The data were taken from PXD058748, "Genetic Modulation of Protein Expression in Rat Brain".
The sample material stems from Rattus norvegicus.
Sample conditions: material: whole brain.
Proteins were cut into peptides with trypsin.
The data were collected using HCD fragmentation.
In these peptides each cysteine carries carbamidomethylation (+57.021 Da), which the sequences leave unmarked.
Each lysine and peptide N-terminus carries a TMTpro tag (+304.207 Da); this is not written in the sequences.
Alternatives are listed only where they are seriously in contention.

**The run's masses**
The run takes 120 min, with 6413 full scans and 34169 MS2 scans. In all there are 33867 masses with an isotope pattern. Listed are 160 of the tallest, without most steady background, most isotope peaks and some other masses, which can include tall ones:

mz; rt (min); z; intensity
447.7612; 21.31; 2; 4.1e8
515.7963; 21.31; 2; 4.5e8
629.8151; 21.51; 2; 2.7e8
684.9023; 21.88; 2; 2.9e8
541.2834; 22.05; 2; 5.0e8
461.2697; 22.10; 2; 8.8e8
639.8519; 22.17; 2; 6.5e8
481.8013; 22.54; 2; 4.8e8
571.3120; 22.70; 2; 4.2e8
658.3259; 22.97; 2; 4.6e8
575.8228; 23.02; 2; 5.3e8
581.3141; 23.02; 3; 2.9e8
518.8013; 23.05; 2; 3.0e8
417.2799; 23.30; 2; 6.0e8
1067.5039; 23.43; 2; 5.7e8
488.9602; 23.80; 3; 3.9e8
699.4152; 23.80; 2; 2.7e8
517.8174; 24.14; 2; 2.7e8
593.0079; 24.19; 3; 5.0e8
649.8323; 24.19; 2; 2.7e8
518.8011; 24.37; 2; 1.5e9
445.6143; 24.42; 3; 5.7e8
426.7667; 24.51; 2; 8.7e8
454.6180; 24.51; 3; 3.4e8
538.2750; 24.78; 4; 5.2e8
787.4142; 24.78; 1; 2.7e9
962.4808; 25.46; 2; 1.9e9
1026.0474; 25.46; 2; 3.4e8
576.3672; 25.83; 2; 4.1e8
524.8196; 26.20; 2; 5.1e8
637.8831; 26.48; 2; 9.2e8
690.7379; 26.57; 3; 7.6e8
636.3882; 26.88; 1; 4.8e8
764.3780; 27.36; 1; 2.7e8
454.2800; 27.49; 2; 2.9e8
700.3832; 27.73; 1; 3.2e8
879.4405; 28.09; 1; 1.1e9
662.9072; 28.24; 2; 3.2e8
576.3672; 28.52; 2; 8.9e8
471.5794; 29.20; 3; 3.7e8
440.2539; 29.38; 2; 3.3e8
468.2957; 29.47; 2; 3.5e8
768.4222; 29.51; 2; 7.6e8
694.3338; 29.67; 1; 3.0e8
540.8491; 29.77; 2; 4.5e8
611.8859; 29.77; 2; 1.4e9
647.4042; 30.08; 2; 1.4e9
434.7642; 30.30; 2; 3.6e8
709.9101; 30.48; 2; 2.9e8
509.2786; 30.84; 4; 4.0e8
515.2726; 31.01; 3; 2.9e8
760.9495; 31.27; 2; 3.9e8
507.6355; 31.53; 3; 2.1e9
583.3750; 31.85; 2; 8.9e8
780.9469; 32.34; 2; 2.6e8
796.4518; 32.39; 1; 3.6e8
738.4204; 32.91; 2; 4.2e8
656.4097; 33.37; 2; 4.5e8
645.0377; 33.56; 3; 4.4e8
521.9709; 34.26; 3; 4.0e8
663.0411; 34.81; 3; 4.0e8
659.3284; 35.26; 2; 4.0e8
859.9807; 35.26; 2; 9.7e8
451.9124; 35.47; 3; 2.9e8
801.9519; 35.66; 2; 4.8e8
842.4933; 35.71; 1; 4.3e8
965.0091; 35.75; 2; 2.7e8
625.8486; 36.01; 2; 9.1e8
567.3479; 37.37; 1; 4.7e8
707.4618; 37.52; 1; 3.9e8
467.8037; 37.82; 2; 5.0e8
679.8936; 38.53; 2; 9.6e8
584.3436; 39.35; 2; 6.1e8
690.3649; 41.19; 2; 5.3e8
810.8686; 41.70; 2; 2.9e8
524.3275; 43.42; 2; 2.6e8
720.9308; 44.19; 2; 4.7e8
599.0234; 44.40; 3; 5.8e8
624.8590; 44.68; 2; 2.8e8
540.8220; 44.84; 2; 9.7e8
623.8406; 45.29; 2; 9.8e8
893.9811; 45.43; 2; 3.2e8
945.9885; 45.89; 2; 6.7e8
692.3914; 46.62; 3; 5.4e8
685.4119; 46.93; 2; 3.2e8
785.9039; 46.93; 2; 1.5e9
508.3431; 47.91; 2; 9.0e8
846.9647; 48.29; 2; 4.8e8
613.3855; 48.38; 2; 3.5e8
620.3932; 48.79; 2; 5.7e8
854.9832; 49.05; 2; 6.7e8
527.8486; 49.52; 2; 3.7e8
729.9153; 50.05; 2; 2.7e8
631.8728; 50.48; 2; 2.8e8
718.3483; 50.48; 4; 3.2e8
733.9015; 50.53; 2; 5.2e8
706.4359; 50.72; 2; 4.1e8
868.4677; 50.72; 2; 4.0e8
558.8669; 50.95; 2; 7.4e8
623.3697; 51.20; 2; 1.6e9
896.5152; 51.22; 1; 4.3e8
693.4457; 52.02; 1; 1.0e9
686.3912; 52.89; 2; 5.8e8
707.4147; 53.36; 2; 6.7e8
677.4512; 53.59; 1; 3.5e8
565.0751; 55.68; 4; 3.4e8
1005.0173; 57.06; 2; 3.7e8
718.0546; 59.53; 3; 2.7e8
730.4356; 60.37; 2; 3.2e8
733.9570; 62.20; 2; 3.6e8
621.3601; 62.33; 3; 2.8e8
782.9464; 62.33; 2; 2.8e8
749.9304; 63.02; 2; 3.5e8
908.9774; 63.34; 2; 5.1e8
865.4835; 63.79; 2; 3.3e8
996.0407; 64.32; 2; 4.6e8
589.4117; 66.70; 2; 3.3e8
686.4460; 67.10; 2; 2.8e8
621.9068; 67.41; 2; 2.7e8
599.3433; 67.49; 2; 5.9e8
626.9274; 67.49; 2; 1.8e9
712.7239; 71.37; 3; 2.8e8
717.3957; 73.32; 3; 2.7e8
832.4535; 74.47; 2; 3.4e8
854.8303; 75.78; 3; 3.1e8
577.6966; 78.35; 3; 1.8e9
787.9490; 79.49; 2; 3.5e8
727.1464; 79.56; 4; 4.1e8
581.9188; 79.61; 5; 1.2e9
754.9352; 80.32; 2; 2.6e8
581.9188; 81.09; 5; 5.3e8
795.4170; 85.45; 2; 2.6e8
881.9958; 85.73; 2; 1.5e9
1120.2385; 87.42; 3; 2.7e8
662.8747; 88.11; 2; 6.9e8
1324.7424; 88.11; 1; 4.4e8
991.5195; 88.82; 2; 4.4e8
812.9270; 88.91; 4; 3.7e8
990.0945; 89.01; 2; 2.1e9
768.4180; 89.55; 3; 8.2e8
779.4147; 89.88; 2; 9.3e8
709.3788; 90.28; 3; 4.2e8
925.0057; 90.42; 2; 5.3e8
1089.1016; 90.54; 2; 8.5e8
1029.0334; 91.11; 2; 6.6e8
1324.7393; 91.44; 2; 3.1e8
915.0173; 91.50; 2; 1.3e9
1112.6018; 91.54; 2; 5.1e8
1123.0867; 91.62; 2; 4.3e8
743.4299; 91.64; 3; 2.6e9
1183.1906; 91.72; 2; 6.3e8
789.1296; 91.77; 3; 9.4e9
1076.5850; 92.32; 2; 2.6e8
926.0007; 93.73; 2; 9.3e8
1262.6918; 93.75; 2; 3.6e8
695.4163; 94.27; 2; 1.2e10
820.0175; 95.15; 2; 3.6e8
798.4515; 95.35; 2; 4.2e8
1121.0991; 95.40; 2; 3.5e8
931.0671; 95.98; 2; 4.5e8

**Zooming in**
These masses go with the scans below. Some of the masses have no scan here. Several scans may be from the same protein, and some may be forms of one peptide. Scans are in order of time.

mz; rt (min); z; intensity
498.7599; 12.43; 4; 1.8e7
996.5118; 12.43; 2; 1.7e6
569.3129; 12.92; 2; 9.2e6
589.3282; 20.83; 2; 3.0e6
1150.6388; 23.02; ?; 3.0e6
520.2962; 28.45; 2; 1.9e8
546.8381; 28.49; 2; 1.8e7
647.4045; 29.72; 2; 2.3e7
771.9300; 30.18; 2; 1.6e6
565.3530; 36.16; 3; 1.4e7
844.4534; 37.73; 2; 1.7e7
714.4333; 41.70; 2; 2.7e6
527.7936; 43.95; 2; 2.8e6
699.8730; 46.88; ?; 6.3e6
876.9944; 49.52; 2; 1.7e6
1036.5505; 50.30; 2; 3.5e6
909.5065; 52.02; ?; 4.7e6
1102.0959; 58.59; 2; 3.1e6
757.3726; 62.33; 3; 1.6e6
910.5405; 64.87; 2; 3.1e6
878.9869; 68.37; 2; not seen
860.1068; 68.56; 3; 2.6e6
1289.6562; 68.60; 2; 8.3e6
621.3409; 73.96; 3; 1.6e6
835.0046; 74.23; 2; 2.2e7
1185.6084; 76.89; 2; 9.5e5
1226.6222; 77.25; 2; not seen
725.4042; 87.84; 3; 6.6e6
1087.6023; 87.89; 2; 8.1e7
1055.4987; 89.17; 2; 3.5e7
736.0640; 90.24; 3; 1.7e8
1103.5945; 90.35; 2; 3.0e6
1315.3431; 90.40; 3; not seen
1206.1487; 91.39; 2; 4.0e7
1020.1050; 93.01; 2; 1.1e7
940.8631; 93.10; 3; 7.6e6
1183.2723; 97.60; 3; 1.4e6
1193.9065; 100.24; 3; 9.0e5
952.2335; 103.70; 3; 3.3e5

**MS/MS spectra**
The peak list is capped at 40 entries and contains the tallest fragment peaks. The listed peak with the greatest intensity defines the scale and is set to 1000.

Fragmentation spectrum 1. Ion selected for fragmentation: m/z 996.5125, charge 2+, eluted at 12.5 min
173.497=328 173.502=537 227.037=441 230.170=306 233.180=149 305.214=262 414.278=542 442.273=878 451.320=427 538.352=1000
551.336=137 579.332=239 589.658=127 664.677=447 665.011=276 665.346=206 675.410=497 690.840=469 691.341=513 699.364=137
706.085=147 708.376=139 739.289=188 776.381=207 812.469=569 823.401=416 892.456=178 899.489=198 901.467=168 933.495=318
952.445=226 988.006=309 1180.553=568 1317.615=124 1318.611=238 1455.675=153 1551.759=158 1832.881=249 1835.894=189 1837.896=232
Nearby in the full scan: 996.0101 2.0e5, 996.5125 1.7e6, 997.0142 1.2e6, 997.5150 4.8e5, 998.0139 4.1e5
Call: HHEDEIDHHSK
Chance of being right: 99%
Competing matches: none
Protein: ATPase inhibitor, mitochondrial (Atp5if1, Q03344)
Annotation: 305.21 tag ion; 414.28 a(1); 442.27 b(1); 451.32 y(1); 538.35 y(2); 551.34 a(2); 579.33 b(2); 675.41 y(3); 708.38 b(3); 812.47 y(4); 823.40 b(4); 952.45 b(5); 988.01 prec-NH3++; 1180.55 b(7); 1317.62 b(8)

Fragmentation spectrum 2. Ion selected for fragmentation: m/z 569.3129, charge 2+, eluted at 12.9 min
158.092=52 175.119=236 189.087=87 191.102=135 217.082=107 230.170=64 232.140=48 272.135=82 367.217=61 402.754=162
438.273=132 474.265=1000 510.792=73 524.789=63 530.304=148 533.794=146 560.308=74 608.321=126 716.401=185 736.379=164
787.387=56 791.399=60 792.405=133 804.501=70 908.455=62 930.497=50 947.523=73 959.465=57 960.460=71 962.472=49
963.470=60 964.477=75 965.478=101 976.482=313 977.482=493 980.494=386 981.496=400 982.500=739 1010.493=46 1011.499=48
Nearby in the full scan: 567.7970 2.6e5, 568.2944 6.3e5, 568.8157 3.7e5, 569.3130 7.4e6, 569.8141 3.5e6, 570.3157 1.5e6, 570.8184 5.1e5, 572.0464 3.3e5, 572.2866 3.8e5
Call: SSEQLNR
Chance of being right: 90%
Competing matches: none
Protein: Mitochondrial outer membrane protein SLC25A46 (Slc25a46, Q5EB62)
Annotation: 158.09 y(1)-NH3; 175.12 y(1); 272.14 y(2)-NH3; 530.30 y(4); 560.31 prec-H2O++; 608.32 b(3); 736.38 b(4)

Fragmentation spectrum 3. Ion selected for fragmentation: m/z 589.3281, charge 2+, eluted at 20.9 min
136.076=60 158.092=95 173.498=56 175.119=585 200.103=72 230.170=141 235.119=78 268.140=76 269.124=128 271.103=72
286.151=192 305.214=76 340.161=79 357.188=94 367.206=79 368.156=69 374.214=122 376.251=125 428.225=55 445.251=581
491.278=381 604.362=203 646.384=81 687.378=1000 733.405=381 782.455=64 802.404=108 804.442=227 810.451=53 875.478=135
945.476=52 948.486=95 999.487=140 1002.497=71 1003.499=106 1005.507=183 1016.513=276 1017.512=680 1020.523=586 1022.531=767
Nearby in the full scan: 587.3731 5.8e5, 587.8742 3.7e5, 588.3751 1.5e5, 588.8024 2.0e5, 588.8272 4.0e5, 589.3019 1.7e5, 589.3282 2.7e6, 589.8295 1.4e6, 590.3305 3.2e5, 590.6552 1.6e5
Call: ADLEAAQR
Chance of being right: 99%
Competing matches: none
Protein: PH and SEC7 domain-containing protein 1 (Psd, Q9ESQ7)
Annotation: 158.09 y(1)-NH3; 175.12 y(1); 200.10 internal-AQ; 286.15 y(2)-NH3; 305.21 tag ion; 357.19 y(3)-NH3; 374.21 y(3); 376.25 b(1); 428.23 y(4)-NH3; 445.25 y(4); 491.28 b(2); 604.36 b(3); 687.38 y(6); 733.41 b(4); 802.40 y(7); 804.44 b(5); 875.48 b(6)

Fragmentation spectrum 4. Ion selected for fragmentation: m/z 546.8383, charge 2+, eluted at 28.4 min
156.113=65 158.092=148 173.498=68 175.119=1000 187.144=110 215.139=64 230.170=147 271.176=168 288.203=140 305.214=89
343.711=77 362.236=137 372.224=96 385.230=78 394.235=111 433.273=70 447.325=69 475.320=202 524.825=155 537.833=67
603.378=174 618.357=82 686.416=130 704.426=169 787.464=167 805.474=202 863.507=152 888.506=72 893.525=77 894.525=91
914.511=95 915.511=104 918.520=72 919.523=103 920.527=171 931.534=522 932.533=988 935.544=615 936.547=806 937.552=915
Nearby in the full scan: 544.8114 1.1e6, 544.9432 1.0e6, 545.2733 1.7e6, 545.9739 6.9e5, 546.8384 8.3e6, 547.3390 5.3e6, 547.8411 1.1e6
Call: GLAGTTIR
Chance of being right: 99%
Competing matches: none
Protein: APC membrane recruitment protein 2 (Amer2, A0A0G2JWK6)
Annotation: 158.09 y(1)-NH3; 175.12 y(1); 271.18 y(2)-NH3; 288.20 y(2); 305.21 tag ion; 362.24 b(1); 372.22 y(3)-NH3; 447.33 a(2); 475.32 b(2); 537.83 prec-H2O++; 603.38 b(4); 618.36 y(6); 686.42 b(5)-H2O; 704.43 b(5); 787.46 b(6)-H2O; 805.47 b(6)

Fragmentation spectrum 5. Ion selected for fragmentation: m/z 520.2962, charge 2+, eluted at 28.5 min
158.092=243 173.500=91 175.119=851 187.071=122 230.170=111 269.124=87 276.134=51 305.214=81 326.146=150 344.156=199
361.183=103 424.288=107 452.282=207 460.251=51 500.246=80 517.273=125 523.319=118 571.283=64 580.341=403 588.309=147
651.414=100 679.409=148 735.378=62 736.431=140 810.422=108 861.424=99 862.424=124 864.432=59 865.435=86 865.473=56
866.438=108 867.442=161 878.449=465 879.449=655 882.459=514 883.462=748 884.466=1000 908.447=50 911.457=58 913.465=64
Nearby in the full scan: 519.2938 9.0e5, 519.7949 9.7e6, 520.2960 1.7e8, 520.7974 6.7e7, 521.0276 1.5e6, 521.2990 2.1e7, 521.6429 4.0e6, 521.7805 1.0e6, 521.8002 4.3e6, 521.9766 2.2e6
Call: FAGVGER
Chance of being right: 65%
Competing matches: AFGVGER (10%); another sequence or form (25%)
Annotation, taking the likeliest candidate: 158.09 y(1)-NH3; 175.12 y(1); 305.21 tag ion; 344.16 y(3)-NH3; 361.18 y(3); 424.29 a(1); 452.28 b(1); 460.25 y(4); 500.25 y(5)-NH3; 517.27 y(5); 523.32 b(2); 571.28 y(6)-NH3; 580.34 b(3); 588.31 y(6); 651.41 a(4); 679.41 b(4); 736.43 b(5); 865.47 b(6)

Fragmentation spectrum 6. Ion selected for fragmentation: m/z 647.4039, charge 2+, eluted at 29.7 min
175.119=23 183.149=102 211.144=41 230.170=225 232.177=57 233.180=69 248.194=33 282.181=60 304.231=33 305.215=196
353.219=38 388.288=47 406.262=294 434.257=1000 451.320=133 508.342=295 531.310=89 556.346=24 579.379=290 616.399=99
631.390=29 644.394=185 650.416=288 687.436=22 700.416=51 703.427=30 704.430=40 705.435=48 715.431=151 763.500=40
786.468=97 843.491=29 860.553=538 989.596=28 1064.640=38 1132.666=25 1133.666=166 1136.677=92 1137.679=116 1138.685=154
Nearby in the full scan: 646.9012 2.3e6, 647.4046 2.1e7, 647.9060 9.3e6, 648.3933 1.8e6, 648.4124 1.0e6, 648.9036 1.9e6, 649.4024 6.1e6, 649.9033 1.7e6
Call: EPIAAGK
Chance of being right: 90%
Competing matches: EPLAAGK (5%)
Protein: Microtubule-associated protein 1B (Map1b, P15205) (or a close relative)
Annotation, taking the likeliest candidate: 183.15 internal-PI-CO; 211.14 internal-PI; 282.18 internal-PIA; 305.22 tag ion; 353.22 internal-PIAA; 406.26 a(1); 434.26 b(1); 451.32 y(1); 508.34 y(2); 531.31 b(2); 579.38 y(3); 616.40 a(3); 644.39 b(3); 650.42 y(4); 687.44 a(4); 715.43 b(4); 763.50 y(5); 786.47 b(5); 843.49 b(6); 860.55 y(6)

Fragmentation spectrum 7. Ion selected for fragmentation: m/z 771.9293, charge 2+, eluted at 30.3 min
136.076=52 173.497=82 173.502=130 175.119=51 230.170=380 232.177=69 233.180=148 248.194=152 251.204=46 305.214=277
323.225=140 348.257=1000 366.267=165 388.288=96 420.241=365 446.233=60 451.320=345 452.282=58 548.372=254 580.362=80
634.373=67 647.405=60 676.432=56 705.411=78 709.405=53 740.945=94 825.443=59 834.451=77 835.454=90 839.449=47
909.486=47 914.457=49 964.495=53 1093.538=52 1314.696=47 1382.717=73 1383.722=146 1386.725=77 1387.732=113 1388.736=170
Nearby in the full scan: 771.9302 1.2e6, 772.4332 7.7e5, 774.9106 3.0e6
Call: DITAEEEK
Chance of being right: 99%
Competing matches: none
Protein: Pantothenate kinase 2 (Pank2, F1LT70)
Annotation: 305.21 tag ion; 420.24 b(1); 451.32 y(1); 580.36 y(2); 634.37 b(3); 705.41 b(4); 709.41 y(3); 834.45 b(5); 909.49 y(5)

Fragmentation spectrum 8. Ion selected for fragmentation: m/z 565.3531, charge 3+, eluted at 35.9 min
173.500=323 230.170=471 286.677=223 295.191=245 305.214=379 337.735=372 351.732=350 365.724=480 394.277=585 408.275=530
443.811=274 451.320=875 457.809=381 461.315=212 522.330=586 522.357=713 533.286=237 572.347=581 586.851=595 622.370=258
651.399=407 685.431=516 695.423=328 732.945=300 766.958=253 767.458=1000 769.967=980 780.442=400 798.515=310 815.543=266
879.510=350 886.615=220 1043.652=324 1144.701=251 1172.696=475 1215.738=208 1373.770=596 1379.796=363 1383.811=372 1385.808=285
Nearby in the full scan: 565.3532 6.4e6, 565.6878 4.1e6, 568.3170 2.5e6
Call: RQIIVEEAK
Chance of being right: 99%
Competing matches: none
Protein: Cofilin 2, muscle (Predicted), isoform CRA_b (Cfl2, A6HBL2)
Annotation: 286.68 b(2)-NH3++; 295.19 b(2)++; 305.21 tag ion; 351.73 b(3)++; 408.28 b(4)++; 451.32 y(1); 457.81 b(5)++; 461.32 b(1); 522.33 b(6)++; 522.36 y(2); 572.35 b(2)-NH3; 586.85 b(7)++; 622.37 b(8)++; 651.40 y(3); 685.43 b(3)-NH3; 780.44 y(4); 798.52 b(4)-NH3; 815.54 b(4); 879.51 y(5); 1043.65 b(6); 1144.70 a(7); 1172.70 b(7)

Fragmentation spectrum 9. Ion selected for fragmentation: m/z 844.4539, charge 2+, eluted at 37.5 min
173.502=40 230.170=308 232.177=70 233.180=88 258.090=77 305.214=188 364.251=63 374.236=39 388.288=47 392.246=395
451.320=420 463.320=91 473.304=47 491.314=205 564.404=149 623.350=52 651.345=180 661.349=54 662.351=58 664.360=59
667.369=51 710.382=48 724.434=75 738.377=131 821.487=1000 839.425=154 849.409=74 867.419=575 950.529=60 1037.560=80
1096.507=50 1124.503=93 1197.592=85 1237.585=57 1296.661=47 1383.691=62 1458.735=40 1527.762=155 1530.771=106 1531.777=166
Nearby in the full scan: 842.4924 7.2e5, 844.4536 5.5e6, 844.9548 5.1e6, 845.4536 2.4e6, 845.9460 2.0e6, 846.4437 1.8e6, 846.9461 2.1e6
Call: SVCSEPCLK
Chance of being right: 99%
Competing matches: none
Protein: Metabotropic glutamate receptor 1 (Grm1, P23385)
Annotation: 258.09 internal-PC; 305.21 tag ion; 364.25 a(1); 392.25 b(1); 451.32 y(1); 463.32 a(2); 473.30 b(2)-H2O; 491.31 b(2); 564.40 y(2); 623.35 a(3); 651.35 b(3); 710.38 a(4); 724.43 y(3); 738.38 b(4); 821.49 y(4); 839.43 a(5); 849.41 b(5)-H2O; 867.42 b(5); 950.53 y(5); 1037.56 y(6); 1096.51 a(7); 1124.50 b(7); 1197.59 y(7); 1237.59 b(8); 1296.66 y(8)

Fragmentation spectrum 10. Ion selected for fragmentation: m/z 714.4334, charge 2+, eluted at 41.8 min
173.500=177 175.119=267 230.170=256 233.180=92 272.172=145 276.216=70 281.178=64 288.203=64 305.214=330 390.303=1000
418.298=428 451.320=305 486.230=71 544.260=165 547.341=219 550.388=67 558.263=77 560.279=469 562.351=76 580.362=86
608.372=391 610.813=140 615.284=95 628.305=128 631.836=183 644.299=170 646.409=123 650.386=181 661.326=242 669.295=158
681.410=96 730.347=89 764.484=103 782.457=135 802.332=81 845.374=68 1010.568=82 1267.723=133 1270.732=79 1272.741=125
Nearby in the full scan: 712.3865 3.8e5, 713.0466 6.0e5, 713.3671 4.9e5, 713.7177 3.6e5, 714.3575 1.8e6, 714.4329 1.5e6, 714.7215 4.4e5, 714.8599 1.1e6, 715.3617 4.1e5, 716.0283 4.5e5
Call: IEVTTEK
Chance of being right: 99%
Competing matches: none
Protein: Inter-alpha-trypsin inhibitor heavy chain H3 (Itih3, Q63416)
Annotation: 305.21 tag ion; 390.30 a(1); 418.30 b(1); 451.32 y(1); 547.34 b(2); 562.35 y(2)-H2O; 580.36 y(2); 646.41 b(3); 681.41 y(3); 782.46 y(4); 1010.57 y(6)

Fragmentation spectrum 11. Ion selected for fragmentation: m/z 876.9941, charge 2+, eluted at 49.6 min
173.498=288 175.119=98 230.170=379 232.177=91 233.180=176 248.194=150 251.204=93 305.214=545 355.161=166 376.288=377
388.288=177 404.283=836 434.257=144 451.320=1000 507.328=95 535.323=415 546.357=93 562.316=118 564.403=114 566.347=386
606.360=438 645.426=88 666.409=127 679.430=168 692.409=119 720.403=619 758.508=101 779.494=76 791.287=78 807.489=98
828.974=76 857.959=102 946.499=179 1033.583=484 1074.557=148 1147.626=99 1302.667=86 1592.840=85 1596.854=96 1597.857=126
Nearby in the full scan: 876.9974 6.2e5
Call: VMANPEQIDK
Chance of being right: 99%
Competing matches: none
Protein: X-ray repair cross-complementing protein 6 (G22p1, Q8VIB1)
Annotation: 305.21 tag ion; 355.16 internal-PEQ; 376.29 a(1); 404.28 b(1); 451.32 y(1); 507.33 a(2); 535.32 b(2); 566.35 y(2); 606.36 b(3); 679.43 y(3); 692.41 a(4); 720.40 b(4); 807.49 y(4); 946.50 b(6); 1033.58 y(6); 1074.56 b(7); 1147.63 y(7); 1302.67 b(9)

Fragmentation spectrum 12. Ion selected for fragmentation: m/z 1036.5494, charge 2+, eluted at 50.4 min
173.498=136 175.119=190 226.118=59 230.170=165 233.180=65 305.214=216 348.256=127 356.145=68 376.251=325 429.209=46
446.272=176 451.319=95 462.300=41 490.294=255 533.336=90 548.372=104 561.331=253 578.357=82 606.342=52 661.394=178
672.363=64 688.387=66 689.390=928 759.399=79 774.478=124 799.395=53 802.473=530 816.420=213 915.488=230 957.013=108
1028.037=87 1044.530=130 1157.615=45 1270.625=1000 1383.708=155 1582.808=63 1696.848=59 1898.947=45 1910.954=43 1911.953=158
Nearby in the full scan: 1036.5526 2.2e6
Call: ANAQIPEEVGPSEASLR
Chance of being right: 99%
Competing matches: none
Protein: Vacuolar ATPase assembly protein VMA22 (Ccdc115, F7FFC1)
Annotation: 175.12 y(1); 305.21 tag ion; 348.26 a(1); 356.15 internal-PEE; 376.25 b(1); 446.27 y(4); 462.30 a(2); 490.29 b(2); 533.34 a(3); 561.33 b(3); 661.39 a(4); 672.36 b(4)-NH3; 689.39 b(4); 759.40 y(7); 774.48 a(5); 799.40 y(8)-NH3; 802.47 b(5); 816.42 y(8); 915.49 y(9); 1028.04 prec-NH3++; 1044.53 y(10); 1157.62 b(8); 1270.63 y(12); 1383.71 y(13); 1582.81 y(15); 1696.85 y(16)

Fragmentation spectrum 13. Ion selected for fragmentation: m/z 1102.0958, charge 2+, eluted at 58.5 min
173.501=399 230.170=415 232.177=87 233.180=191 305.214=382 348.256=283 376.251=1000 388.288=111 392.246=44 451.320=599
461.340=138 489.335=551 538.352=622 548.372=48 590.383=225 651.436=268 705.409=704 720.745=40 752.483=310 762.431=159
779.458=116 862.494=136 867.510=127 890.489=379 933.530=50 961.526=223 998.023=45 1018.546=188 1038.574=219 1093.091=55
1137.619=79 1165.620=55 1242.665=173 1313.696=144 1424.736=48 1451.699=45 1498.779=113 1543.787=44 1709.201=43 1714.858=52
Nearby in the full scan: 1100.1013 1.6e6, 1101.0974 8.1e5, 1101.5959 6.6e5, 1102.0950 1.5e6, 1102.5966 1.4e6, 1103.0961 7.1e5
Call: AITDGQAGFGNDTLSK
Chance of being right: 99%
Competing matches: none
Protein: YTH domain-containing family protein (Ythdf3, D3ZIY3)
Annotation: 305.21 tag ion; 348.26 a(1); 376.25 b(1); 451.32 y(1); 461.34 a(2); 489.34 b(2); 538.35 y(2); 590.38 b(3); 651.44 y(3); 705.41 b(4); 752.48 y(4); 762.43 b(5); 862.49 a(6); 867.51 y(5); 890.49 b(6); 933.53 a(7); 961.53 b(7); 1018.55 b(8); 1038.57 y(7); 1093.09 prec-H2O++; 1137.62 a(9); 1165.62 b(9); 1242.67 y(9); 1313.70 y(10); 1424.74 y(11)-NH3; 1451.70 b(12); 1498.78 y(12); 1714.86 y(14)

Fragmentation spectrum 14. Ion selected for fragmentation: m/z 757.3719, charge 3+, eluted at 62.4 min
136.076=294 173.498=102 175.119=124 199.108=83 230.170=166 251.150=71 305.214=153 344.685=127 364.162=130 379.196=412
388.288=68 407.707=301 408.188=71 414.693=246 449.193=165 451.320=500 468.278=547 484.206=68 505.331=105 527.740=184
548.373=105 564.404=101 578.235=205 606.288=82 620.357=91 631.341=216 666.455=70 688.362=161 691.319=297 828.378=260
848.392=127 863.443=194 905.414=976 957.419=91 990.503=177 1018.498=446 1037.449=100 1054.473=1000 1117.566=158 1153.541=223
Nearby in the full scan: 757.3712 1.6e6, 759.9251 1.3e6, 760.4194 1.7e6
Call: YYGCGLVVPEHLENCR
Chance of being right: 99%
Competing matches: none
Protein: Arsenite methyltransferase (As3mt, Q8VHT6)
Annotation: 136.08 immonium Y; 175.12 y(1); 251.15 internal-HL; 305.21 tag ion; 364.16 internal-PEH; 414.69 y(6)++; 449.19 y(3); 468.28 b(1); 527.74 y(8)++; 578.24 y(4); 606.29 internal-PEHLE; 631.34 b(2); 688.36 b(3); 691.32 y(5); 828.38 y(6); 848.39 b(4); 905.41 b(5); 957.42 y(7); 990.50 a(6); 1018.50 b(6); 1037.45 y(8)-NH3; 1054.47 y(8); 1117.57 b(7); 1153.54 y(9)

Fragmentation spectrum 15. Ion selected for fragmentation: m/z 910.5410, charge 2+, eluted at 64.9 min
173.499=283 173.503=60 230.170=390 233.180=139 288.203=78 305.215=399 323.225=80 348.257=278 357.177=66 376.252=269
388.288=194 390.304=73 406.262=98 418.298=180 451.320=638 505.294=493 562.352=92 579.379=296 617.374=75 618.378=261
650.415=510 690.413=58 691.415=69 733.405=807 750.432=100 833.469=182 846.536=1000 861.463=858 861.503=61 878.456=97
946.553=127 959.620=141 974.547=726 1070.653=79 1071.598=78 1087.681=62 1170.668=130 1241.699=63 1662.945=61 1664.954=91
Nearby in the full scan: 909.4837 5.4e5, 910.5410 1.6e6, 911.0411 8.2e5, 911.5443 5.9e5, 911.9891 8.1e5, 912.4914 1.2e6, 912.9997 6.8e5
Call: AELDQLPVAQK
Chance of being right: 99%
Competing matches: none
Protein: Broad substrate specificity ATP-binding cassette transporter ABCG2 (Abcg2, Q80W57)
Annotation: 305.22 tag ion; 348.26 a(1); 357.18 internal-LDQ; 376.25 b(1); 451.32 y(1); 505.29 b(2); 562.35 y(2)-NH3; 579.38 y(2); 618.38 b(3); 650.42 y(3); 733.41 b(4); 833.47 a(5); 846.54 y(5); 861.46 b(5); 946.55 a(6); 959.62 y(6); 974.55 b(6); 1070.65 y(7)-NH3; 1071.60 b(7); 1087.68 y(7); 1170.67 b(8); 1241.70 b(9)

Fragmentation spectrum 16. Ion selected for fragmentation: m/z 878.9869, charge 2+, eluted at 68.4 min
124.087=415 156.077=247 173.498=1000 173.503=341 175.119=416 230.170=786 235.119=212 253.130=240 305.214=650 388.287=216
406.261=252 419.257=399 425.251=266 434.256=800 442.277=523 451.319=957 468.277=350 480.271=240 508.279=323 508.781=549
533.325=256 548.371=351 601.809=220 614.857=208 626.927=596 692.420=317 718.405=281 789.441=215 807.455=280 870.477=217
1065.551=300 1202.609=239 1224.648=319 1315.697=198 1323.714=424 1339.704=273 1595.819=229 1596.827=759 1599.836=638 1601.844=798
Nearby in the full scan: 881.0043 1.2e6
Call: EVGAGAFEHLPGLR
Chance of being right: 99%
Competing matches: none
Protein: Trophoblast glycoprotein (Tpbg, Q5PQV5)
Annotation: 175.12 y(1); 305.21 tag ion; 406.26 a(1); 425.25 y(4)-NH3; 434.26 b(1); 442.28 y(4); 533.33 b(2); 601.81 b(9)++; 692.42 y(6); 718.41 b(5); 789.44 b(6); 870.48 prec-NH3++; 1065.55 b(8); 1202.61 b(9); 1224.65 y(12); 1315.70 b(10); 1323.71 y(13)

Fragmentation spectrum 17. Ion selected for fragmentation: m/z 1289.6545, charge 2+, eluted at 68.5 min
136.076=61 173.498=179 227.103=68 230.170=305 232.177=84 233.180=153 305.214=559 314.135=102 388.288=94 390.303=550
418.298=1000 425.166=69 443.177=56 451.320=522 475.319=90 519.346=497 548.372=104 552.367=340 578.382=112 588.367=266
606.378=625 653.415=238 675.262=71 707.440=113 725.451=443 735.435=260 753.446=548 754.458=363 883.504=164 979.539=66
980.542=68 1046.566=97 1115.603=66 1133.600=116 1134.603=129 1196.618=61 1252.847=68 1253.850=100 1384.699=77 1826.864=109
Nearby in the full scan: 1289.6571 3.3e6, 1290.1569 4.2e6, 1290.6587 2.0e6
Call: ITSFPESESYSYETTTK
Chance of being right: 99%
Competing matches: none
Protein: Microtubule-associated protein 1B (Map1b, P15205)
Annotation: 136.08 immonium Y; 227.10 internal-PE; 305.21 tag ion; 314.14 internal-PES; 390.30 a(1); 418.30 b(1); 443.18 internal-PESE; 451.32 y(1); 519.35 b(2); 552.37 y(2); 578.38 a(3); 588.37 b(3)-H2O; 606.38 b(3); 653.42 y(3); 725.45 a(4); 735.44 b(4)-H2O; 753.45 b(4); 754.46 y(4); 883.50 y(5); 979.54 b(6); 980.54 b(6) iso1; 1046.57 y(6); 1133.60 y(7); 1134.60 y(7) iso1

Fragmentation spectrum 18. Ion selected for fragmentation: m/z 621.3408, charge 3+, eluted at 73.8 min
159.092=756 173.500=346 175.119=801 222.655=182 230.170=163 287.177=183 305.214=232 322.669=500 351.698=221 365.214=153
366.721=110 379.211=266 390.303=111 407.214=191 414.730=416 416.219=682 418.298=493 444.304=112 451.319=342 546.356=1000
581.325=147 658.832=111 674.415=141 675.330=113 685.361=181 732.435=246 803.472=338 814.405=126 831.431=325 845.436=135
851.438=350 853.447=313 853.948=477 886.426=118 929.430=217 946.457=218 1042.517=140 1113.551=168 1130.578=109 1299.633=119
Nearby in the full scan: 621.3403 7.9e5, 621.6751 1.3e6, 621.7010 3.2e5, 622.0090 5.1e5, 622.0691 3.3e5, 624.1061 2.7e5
Call: LQWAIDEEELRR
Chance of being right: 99%
Competing matches: none
Protein: PH and SEC7 domain-containing protein 1 (Psd, Q9ESQ7)
Annotation: 159.09 immonium W; 175.12 y(1); 222.66 y(3)++; 287.18 y(4)++; 305.21 tag ion; 351.70 y(5)++; 390.30 a(1); 407.21 y(6)-H2O++; 416.22 y(6)++; 418.30 b(1); 444.30 y(3); 546.36 b(2); 658.83 y(10)++; 685.36 y(5)-NH3; 732.44 b(3); 803.47 b(4); 814.41 y(6)-NH3; 831.43 y(6); 929.43 y(7)-NH3; 946.46 y(7); 1042.52 y(8)-NH3; 1113.55 y(9)-NH3; 1130.58 y(9); 1299.63 y(10)-NH3

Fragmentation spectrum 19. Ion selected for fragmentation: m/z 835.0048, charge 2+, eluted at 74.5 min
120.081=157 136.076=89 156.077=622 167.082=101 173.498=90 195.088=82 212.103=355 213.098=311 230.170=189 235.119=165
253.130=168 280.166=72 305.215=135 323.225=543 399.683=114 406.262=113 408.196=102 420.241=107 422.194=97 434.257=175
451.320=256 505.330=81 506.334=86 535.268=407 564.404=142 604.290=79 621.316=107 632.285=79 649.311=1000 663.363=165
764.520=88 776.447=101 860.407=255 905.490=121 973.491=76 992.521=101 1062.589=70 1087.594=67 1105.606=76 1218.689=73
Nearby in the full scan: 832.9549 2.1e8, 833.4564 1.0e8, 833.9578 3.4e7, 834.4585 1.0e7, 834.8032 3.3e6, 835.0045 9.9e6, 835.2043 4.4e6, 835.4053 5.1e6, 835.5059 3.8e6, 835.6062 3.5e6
Call: ETQIESLIK
Chance of being right: 99%
Competing matches: none
Protein: Melanoma inhibitory activity protein 2 (Mia2, A0A8I5ZSK4)
Annotation: 305.22 tag ion; 406.26 a(1); 434.26 b(1); 451.32 y(1); 564.40 y(2); 663.36 b(3); 764.52 y(4); 776.45 b(4); 905.49 b(5); 992.52 b(6); 1087.59 b(7)-H2O; 1105.61 b(7); 1218.69 b(8)

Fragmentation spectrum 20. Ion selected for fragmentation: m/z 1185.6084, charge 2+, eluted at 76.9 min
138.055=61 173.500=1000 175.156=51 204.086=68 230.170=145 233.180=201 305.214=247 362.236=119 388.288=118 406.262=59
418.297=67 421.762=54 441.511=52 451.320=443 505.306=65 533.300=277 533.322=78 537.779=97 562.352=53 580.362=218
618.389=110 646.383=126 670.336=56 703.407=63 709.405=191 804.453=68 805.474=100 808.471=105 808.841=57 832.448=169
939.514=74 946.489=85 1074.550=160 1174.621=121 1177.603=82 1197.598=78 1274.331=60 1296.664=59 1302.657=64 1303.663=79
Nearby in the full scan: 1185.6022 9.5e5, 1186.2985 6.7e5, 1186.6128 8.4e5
Call: GGNLGENQVEEMVEEK
Chance of being right: 99%
Competing matches: none
Protein: Caldesmon 1 (Cald1, A0A8I6GCL3)
Annotation: 305.21 tag ion; 362.24 b(1); 451.32 y(1); 505.31 a(3); 533.30 b(3); 562.35 y(2)-H2O; 580.36 y(2); 618.39 a(4); 646.38 b(4); 703.41 b(5); 709.41 y(3); 804.45 a(6); 808.47 y(4); 832.45 b(6); 939.51 y(5); 946.49 b(7); 1074.55 b(8); 1197.60 y(7); 1296.66 y(8); 1302.66 b(10); 1303.66 b(10) iso1

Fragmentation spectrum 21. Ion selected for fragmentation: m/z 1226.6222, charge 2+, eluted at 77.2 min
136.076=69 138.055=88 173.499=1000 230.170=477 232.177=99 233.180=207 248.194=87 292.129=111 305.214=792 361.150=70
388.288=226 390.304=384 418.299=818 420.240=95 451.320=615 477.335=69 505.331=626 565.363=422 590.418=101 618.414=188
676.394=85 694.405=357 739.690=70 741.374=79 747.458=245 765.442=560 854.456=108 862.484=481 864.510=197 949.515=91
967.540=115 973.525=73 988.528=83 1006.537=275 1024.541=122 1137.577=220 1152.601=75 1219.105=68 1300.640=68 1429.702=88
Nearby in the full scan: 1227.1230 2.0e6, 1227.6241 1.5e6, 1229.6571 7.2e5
Call: LSLEDSGMYQCVAENK
Chance of being right: 99%
Competing matches: none
Protein: Contactin-2 (Cntn2, P22063)
Annotation: 136.08 immonium Y; 292.13 internal-YQ; 305.21 tag ion; 390.30 a(1); 418.30 b(1); 451.32 y(1); 477.34 a(2); 505.33 b(2); 565.36 y(2); 590.42 a(3); 618.41 b(3); 676.39 y(3)-H2O; 694.41 y(3); 747.46 b(4); 765.44 y(4); 862.48 b(5); 864.51 y(5); 949.52 b(6); 988.53 b(7)-H2O; 1006.54 b(7); 1024.54 y(6); 1137.58 b(8); 1152.60 y(7); 1300.64 b(9)

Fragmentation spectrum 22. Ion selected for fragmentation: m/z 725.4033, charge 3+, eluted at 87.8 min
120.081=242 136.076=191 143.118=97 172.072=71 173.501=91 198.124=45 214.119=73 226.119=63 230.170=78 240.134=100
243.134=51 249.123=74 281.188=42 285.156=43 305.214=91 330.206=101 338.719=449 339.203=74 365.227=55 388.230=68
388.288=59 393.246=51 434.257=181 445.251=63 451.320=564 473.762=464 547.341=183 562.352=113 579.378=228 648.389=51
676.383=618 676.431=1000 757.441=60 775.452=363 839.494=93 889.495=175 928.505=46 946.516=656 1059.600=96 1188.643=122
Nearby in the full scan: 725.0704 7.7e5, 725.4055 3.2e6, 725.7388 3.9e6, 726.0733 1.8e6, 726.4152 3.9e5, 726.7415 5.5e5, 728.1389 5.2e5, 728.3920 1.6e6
Call: ELEVNGIEFYPQK
Chance of being right: 99%
Competing matches: none
Protein: Neuronal-specific septin-3 (Septin3, Q9WU34)
Annotation: 120.08 immonium F; 136.08 immonium Y; 172.07 internal-NG; 198.12 internal-PQ-CO; 214.12 internal-VN; 226.12 internal-PQ; 243.13 internal-LE; 285.16 internal-NGI; 305.21 tag ion; 330.21 y(3)-NH3++; 338.72 y(3)++; 434.26 b(1); 451.32 y(1); 547.34 b(2); 562.35 y(2)-NH3; 579.38 y(2); 648.39 a(3); 676.38 b(3); 676.43 y(3); 757.44 b(4)-H2O; 775.45 b(4); 839.49 y(4); 889.50 b(5); 928.51 b(6)-H2O; 946.52 b(6); 1059.60 b(7); 1188.64 b(8)

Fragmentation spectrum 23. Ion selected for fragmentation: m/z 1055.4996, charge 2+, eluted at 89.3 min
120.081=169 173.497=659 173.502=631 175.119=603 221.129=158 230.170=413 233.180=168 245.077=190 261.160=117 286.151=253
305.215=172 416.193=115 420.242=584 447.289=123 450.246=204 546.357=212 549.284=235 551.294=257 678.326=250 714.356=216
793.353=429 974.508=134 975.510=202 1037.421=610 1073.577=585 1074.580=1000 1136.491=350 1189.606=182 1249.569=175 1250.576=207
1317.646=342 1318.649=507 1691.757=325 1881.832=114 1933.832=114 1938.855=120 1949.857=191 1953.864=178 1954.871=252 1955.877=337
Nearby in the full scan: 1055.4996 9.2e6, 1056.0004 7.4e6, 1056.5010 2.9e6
Call: DEEDEDVLFYTFQR
Chance of being right: 99%
Competing matches: none
Protein: Prolyl endopeptidase-like (Prepl, Q5HZA6)
Annotation: 120.08 immonium F; 175.12 y(1); 245.08 internal-ED; 261.16 internal-LF; 286.15 y(2)-NH3; 305.22 tag ion; 420.24 b(1); 450.25 y(3); 549.28 b(2); 551.29 y(4); 678.33 b(3); 714.36 y(5); 793.35 b(4); 974.51 y(7); 1037.42 b(6); 1073.58 y(8); 1136.49 b(7); 1249.57 b(8); 1250.58 b(8) iso1; 1317.65 y(10); 1318.65 y(10) iso1

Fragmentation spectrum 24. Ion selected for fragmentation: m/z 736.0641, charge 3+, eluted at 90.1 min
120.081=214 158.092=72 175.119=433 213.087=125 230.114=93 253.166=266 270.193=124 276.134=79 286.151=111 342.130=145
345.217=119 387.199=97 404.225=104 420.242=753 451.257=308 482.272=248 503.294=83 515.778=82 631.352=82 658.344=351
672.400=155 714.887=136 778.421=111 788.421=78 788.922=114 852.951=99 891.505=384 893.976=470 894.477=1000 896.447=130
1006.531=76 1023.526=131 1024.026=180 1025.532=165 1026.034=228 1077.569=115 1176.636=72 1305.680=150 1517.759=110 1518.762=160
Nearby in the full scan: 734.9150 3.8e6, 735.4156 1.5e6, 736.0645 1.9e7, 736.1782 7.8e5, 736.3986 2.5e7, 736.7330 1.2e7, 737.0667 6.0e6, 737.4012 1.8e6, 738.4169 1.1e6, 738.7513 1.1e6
Call: DLRPDEVADLFQVTQR
Chance of being right: 99%
Competing matches: none
Protein: Bis(5'-adenosyl)-triphosphatase (Fhit, Q9JIX3)
Annotation: 120.08 immonium F; 158.09 y(1)-NH3; 175.12 y(1); 213.09 internal-PD; 230.11 internal-TQ; 270.19 internal-LR; 276.13 internal-FQ; 286.15 y(2)-NH3; 342.13 internal-PDE; 345.22 b(3)++; 387.20 y(3)-NH3; 404.23 y(3); 420.24 b(1); 451.26 b(5)++; 482.27 internal-LRPD; 503.29 y(4); 515.78 b(6)++; 631.35 y(5); 658.34 b(9)++; 672.40 b(3)-NH3; 714.89 b(10)++; 778.42 y(6); 788.42 b(11)++; 788.92 b(11)++ iso1; 891.51 y(7); 893.98 y(15)++; 894.48 y(15)++ iso1; 1006.53 y(8); 1077.57 y(9); 1176.64 y(10); 1305.68 y(11); 1517.76 y(13); 1518.76 y(13) iso1

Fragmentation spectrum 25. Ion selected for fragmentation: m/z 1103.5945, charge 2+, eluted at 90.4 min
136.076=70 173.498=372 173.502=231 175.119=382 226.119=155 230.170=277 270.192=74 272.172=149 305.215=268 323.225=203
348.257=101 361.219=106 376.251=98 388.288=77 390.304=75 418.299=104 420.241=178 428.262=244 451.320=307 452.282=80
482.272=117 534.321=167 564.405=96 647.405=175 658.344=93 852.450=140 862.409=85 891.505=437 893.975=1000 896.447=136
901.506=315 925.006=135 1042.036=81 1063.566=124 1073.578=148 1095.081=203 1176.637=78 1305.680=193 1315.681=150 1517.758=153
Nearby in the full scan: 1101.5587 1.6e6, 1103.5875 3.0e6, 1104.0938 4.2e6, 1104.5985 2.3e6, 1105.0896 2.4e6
Same neutral mass as scan 24, in a different charge state and at about the same time. Recurring here: scan 24's b(1), b(9)++, y(1), y(7), y(10), y(11), y(13) and y(15)++.
Call: DLRPDEVADLFQVTQR
Chance of being right: 90%
Competing matches: none
Protein: Bis(5'-adenosyl)-triphosphatase (Fhit, Q9JIX3)
Annotation: 175.12 y(1); 270.19 internal-LR; 305.22 tag ion; 420.24 b(1); 482.27 internal-LRPD; 658.34 b(9)++; 852.45 b(12)++; 891.51 y(7); 893.98 y(15)++; 901.51 b(5); 1095.08 prec-NH3++; 1176.64 y(10); 1305.68 y(11); 1315.68 b(9); 1517.76 y(13)

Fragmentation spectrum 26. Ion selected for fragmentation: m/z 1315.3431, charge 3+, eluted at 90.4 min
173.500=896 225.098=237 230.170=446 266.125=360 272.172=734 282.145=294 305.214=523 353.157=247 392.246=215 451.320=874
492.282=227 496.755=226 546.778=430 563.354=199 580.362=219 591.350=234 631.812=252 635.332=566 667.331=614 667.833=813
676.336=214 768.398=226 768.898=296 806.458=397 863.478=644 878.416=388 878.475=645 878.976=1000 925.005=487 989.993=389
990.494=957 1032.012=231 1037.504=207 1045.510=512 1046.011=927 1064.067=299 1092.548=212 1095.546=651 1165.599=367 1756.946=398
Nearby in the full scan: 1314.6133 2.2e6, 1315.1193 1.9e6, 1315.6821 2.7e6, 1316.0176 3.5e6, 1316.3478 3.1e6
Call: SQDGGELTSTALAMASHQVPPSPLVSTNGPEEK
Chance of being right: 90%
Competing matches: none
Protein: Homer protein homolog 3 (Homer3, Q9Z2X5)
Annotation: 282.15 internal-PPS; 305.21 tag ion; 353.16 internal-SHQ; 392.25 b(1); 451.32 y(1); 492.28 internal-PPSPL; 580.36 y(2); 591.35 internal-PPSPLV; 635.33 b(3); 806.46 y(4); 863.48 y(5); 878.42 b(6); 878.48 y(14)++; 878.98 y(14)++ iso1; 1045.51 b(18)++; 1046.01 b(18)++ iso1; 1092.55 b(8); 1165.60 y(8)

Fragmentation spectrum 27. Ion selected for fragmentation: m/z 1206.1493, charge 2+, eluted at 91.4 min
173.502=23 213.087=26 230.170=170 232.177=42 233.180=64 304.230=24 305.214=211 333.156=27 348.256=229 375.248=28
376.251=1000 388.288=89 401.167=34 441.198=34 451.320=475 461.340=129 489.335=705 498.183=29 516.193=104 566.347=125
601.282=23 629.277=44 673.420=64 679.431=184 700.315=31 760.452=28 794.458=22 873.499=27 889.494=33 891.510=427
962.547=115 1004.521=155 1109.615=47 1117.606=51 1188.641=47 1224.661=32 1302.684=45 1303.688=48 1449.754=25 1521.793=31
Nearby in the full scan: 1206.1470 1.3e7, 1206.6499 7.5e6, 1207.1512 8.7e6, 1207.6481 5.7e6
Call: ALPSSEDLANFAPDLDK
Chance of being right: 99%
Competing matches: none
Protein: Dynamin-like GTPase OPA1, mitochondrial (Opa1, Q2TA68)
Annotation: 213.09 internal-PD; 305.21 tag ion; 333.16 internal-ANF; 348.26 a(1); 376.25 b(1); 401.17 internal-PSSE; 441.20 internal-PDLD; 451.32 y(1); 461.34 a(2); 489.34 b(2); 516.19 internal-PSSED; 566.35 y(2); 629.28 internal-PSSEDL; 673.42 b(4); 679.43 y(3); 760.45 b(5); 794.46 y(4); 873.50 y(5)-H2O; 889.49 b(6); 891.51 y(5); 962.55 y(6); 1004.52 b(7); 1109.62 y(7); 1117.61 b(8); 1188.64 b(9); 1302.68 b(10); 1303.69 b(10) iso1; 1449.75 b(11)

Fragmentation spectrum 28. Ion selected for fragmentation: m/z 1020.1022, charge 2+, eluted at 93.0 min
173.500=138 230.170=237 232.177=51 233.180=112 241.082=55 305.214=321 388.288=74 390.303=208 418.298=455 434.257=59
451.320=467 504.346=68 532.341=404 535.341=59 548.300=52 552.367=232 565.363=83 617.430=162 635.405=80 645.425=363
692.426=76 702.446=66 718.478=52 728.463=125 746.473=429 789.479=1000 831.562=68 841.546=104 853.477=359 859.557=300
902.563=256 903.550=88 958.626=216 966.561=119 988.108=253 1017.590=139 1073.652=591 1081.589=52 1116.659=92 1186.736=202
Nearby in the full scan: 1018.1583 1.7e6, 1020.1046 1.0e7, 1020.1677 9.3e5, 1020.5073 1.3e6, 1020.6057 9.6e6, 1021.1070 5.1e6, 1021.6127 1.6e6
Call: ENITAEALELSLK
Chance of being right: 45%
Competing matches: another sequence or form (55%)
Protein: Inter-alpha-trypsin inhibitor heavy chain H3 (Itih3, Q63416), if the peptide is right
Annotation: 305.21 tag ion; 434.26 b(1); 451.32 y(1); 548.30 b(2)

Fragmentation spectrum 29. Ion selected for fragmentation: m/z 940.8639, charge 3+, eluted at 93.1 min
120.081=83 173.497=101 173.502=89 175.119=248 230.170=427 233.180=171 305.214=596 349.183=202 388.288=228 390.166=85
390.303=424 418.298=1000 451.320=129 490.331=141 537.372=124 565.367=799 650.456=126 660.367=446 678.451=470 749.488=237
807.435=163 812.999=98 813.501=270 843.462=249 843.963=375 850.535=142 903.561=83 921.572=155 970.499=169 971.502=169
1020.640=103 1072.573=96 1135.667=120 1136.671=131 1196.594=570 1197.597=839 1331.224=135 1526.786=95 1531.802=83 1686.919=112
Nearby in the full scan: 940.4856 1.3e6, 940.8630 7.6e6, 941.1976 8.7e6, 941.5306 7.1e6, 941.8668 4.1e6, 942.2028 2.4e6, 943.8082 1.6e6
Call: LFIATAVDGKPEYFPTISSR
Chance of being right: 99%
Competing matches: none
Protein: Plexin-A4 (Plxna4, D3ZES7)
Annotation: 120.08 immonium F; 175.12 y(1); 305.21 tag ion; 349.18 y(3); 390.17 internal-PEY; 390.30 a(1); 418.30 b(1); 490.33 internal-GK; 537.37 a(2); 565.37 b(2); 650.46 a(3); 660.37 y(6); 678.45 b(3); 749.49 b(4); 807.44 y(7); 813.00 b(10)++; 843.46 y(12)++; 843.96 y(12)++ iso1; 850.54 b(5); 903.56 b(6)-H2O; 921.57 b(6); 970.50 y(8); 971.50 y(8) iso1; 1020.64 b(7); 1135.67 b(8); 1136.67 b(8) iso1; 1196.59 y(10); 1197.60 y(10) iso1

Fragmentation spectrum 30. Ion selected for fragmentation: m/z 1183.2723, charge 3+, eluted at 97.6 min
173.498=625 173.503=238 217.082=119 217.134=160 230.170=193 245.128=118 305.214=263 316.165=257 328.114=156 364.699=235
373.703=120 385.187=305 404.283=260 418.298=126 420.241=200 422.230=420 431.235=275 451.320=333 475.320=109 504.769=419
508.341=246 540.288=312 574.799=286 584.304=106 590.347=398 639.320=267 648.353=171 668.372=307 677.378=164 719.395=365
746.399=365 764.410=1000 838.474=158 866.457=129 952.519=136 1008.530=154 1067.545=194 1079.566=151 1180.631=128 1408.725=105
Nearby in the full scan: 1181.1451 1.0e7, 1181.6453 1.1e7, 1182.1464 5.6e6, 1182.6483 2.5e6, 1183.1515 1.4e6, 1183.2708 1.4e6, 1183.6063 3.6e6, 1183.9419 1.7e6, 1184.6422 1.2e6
Call: VADSSPFASELLIPDDCFVLDNGLCGK
Chance of being right: 99%
Competing matches: none
Protein: Macrophage-capping protein (Capg, Q6AYC4)
Annotation: 217.08 internal-SE; 217.13 internal-PF-CO; 245.13 internal-PF; 305.21 tag ion; 316.17 internal-PFA; 328.11 internal-PDD; 404.28 b(1); 451.32 y(1); 475.32 b(2); 508.34 y(2); 590.35 b(3); 668.37 y(3); 677.38 b(4); 746.40 b(5)-H2O; 764.41 b(5); 838.47 y(5); 952.52 y(6); 1008.53 b(7); 1067.55 y(7); 1079.57 b(8); 1180.63 y(8); 1408.73 b(11)

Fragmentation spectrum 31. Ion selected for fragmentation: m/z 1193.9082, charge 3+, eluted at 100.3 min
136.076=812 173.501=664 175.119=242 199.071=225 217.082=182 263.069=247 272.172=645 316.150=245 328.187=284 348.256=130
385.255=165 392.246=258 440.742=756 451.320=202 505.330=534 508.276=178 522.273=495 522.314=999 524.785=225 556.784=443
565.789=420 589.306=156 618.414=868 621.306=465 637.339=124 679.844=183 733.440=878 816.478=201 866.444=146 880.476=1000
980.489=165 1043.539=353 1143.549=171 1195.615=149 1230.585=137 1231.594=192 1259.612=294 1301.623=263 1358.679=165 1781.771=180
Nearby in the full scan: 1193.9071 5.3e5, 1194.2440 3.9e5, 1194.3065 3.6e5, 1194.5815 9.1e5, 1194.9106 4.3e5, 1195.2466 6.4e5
Call: SLIDM[+15.9949]YSEVLDVLSDYDASYNTQDHLPR
Chance of being right: 99%
Competing matches: none
Protein: Dynamin-like GTPase OPA1, mitochondrial (Opa1, Q2TA68)
Annotation: 136.08 immonium Y; 175.12 y(1); 199.07 internal-SE-H2O; 217.08 internal-SE; 263.07 internal-DM[+15.9949]; 272.17 y(2); 316.15 internal-SEV; 328.19 internal-VLD; 385.26 y(3); 392.25 b(1); 505.33 b(2); 522.31 y(4); 618.41 b(3); 637.34 y(5); 733.44 b(4); 816.48 b(5)-CH4SO; 866.44 y(7); 880.48 b(5); 980.49 y(8); 1043.54 b(6); 1143.55 y(9); 1195.62 b(8)-CH4SO; 1230.59 y(10); 1231.59 y(10) iso1; 1259.61 b(8); 1301.62 y(11); 1358.68 b(9); 1781.77 y(15)

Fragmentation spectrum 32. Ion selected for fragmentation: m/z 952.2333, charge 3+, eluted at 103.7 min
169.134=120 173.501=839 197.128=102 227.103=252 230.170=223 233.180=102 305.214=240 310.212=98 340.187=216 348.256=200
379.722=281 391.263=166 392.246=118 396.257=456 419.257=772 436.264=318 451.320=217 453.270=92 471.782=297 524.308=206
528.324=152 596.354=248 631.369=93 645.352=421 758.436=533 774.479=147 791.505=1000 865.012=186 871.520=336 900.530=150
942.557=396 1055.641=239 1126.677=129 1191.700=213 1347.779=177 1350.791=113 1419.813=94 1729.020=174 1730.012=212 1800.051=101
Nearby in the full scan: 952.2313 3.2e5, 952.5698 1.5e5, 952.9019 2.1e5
Call: NPEILAIAPVLLDALTDPSRK
Chance of being right: 99%
Competing matches: none
Protein: Stalled ribosome sensor GCN1 (Gcn1, F1LRI5)
Annotation: 169.13 internal-PV-CO; 197.13 internal-PV; 227.10 internal-PE; 305.21 tag ion; 310.21 internal-PVL; 340.19 internal-PEI; 391.26 a(1); 396.26 y(4)++; 419.26 b(1); 451.32 y(1); 453.27 internal-PEIL; 524.31 internal-PEILA; 596.35 y(8)++; 645.35 b(3); 758.44 b(4); 774.48 y(4)-NH3; 791.51 y(4); 865.01 y(13)++; 871.52 b(5); 900.53 y(14)++; 942.56 b(6); 1055.64 b(7); 1126.68 b(8); 1191.70 y(8); 1419.81 y(10); 1729.02 y(13); 1730.01 y(13) iso1; 1800.05 y(14)

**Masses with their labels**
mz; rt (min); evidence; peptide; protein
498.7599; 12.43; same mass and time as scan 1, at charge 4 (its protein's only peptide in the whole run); HHEDEIDHHSK; Atp5if1 (rests on one peptide)
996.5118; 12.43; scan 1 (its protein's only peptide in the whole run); HHEDEIDHHSK; Atp5if1 (rests on one peptide)
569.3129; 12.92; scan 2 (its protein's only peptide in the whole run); SSEQLNR; Slc25a46 (rests on one peptide)
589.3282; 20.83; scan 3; ADLEAAQR; Psd
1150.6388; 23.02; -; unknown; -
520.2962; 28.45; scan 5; FAGVGER (uncertain); -
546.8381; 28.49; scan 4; GLAGTTIR; Amer2
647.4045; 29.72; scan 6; EPIAAGK; Map1b (or a close relative)
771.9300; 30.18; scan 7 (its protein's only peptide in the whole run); DITAEEEK; Pank2 (rests on one peptide)
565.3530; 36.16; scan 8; RQIIVEEAK; Cfl2
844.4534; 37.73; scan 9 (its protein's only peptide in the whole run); SVCSEPCLK; Grm1 (rests on one peptide)
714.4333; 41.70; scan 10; IEVTTEK; Itih3
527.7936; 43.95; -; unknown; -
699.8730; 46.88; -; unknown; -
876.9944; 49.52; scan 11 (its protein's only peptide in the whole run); VMANPEQIDK; G22p1 (rests on one peptide)
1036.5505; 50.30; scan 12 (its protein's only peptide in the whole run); ANAQIPEEVGPSEASLR; Ccdc115 (rests on one peptide)
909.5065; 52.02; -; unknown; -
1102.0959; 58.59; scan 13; AITDGQAGFGNDTLSK; Ythdf3
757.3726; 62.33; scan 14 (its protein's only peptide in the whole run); YYGCGLVVPEHLENCR; As3mt (rests on one peptide)
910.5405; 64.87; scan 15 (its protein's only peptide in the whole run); AELDQLPVAQK; Abcg2 (rests on one peptide)
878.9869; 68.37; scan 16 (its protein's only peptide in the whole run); EVGAGAFEHLPGLR; Tpbg (rests on one peptide)
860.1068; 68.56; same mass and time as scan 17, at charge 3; ITSFPESESYSYETTTK; Map1b
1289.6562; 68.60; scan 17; ITSFPESESYSYETTTK; Map1b
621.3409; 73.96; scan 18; LQWAIDEEELRR; Psd
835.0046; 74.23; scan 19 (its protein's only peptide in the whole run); ETQIESLIK; Mia2 (rests on one peptide)
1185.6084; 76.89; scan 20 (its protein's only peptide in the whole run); GGNLGENQVEEMVEEK; Cald1 (rests on one peptide)
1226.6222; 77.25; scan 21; LSLEDSGMYQCVAENK; Cntn2
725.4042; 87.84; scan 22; ELEVNGIEFYPQK; Septin3
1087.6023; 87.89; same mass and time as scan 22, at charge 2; ELEVNGIEFYPQK; Septin3
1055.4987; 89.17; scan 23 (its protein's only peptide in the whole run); DEEDEDVLFYTFQR; Prepl (rests on one peptide)
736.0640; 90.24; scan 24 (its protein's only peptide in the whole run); DLRPDEVADLFQVTQR; Fhit (rests on one peptide)
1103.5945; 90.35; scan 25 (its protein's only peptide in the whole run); DLRPDEVADLFQVTQR; Fhit (rests on one peptide)
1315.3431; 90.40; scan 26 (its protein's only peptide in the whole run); SQDGGELTSTALAMASHQVPPSPLVSTNGPEEK; Homer3 (rests on one peptide)
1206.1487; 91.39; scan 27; ALPSSEDLANFAPDLDK; Opa1
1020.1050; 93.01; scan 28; ENITAEALELSLK (only a guess); Itih3, if the peptide is right
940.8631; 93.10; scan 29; LFIATAVDGKPEYFPTISSR; Plxna4
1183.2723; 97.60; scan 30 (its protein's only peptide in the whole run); VADSSPFASELLIPDDCFVLDNGLCGK; Capg (rests on one peptide)
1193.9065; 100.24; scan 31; SLIDM[+15.9949]YSEVLDVLSDYDASYNTQDHLPR; Opa1
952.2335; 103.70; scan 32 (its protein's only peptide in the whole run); NPEILAIAPVLLDALTDPSRK; Gcn1 (rests on one peptide)

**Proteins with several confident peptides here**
- Scans 3 and 18: 2 peptides of PH and SEC7 domain-containing protein 1 (Psd, Q9ESQ7). These scans cover residues 178-185 and 333-344 of its 649 residues.
- Scans 6 and 17: 2 peptides of Microtubule-associated protein 1B (Map1b, P15205). These scans cover residues 766-772 and 2007-2023 of its 2461 residues. 1 of the peptides could also come from a close relative.
- Scans 27 and 31: 2 peptides of Dynamin-like GTPase OPA1, mitochondrial (Opa1, Q2TA68). These scans cover residues 155-171 and 263-290 of its 960 residues.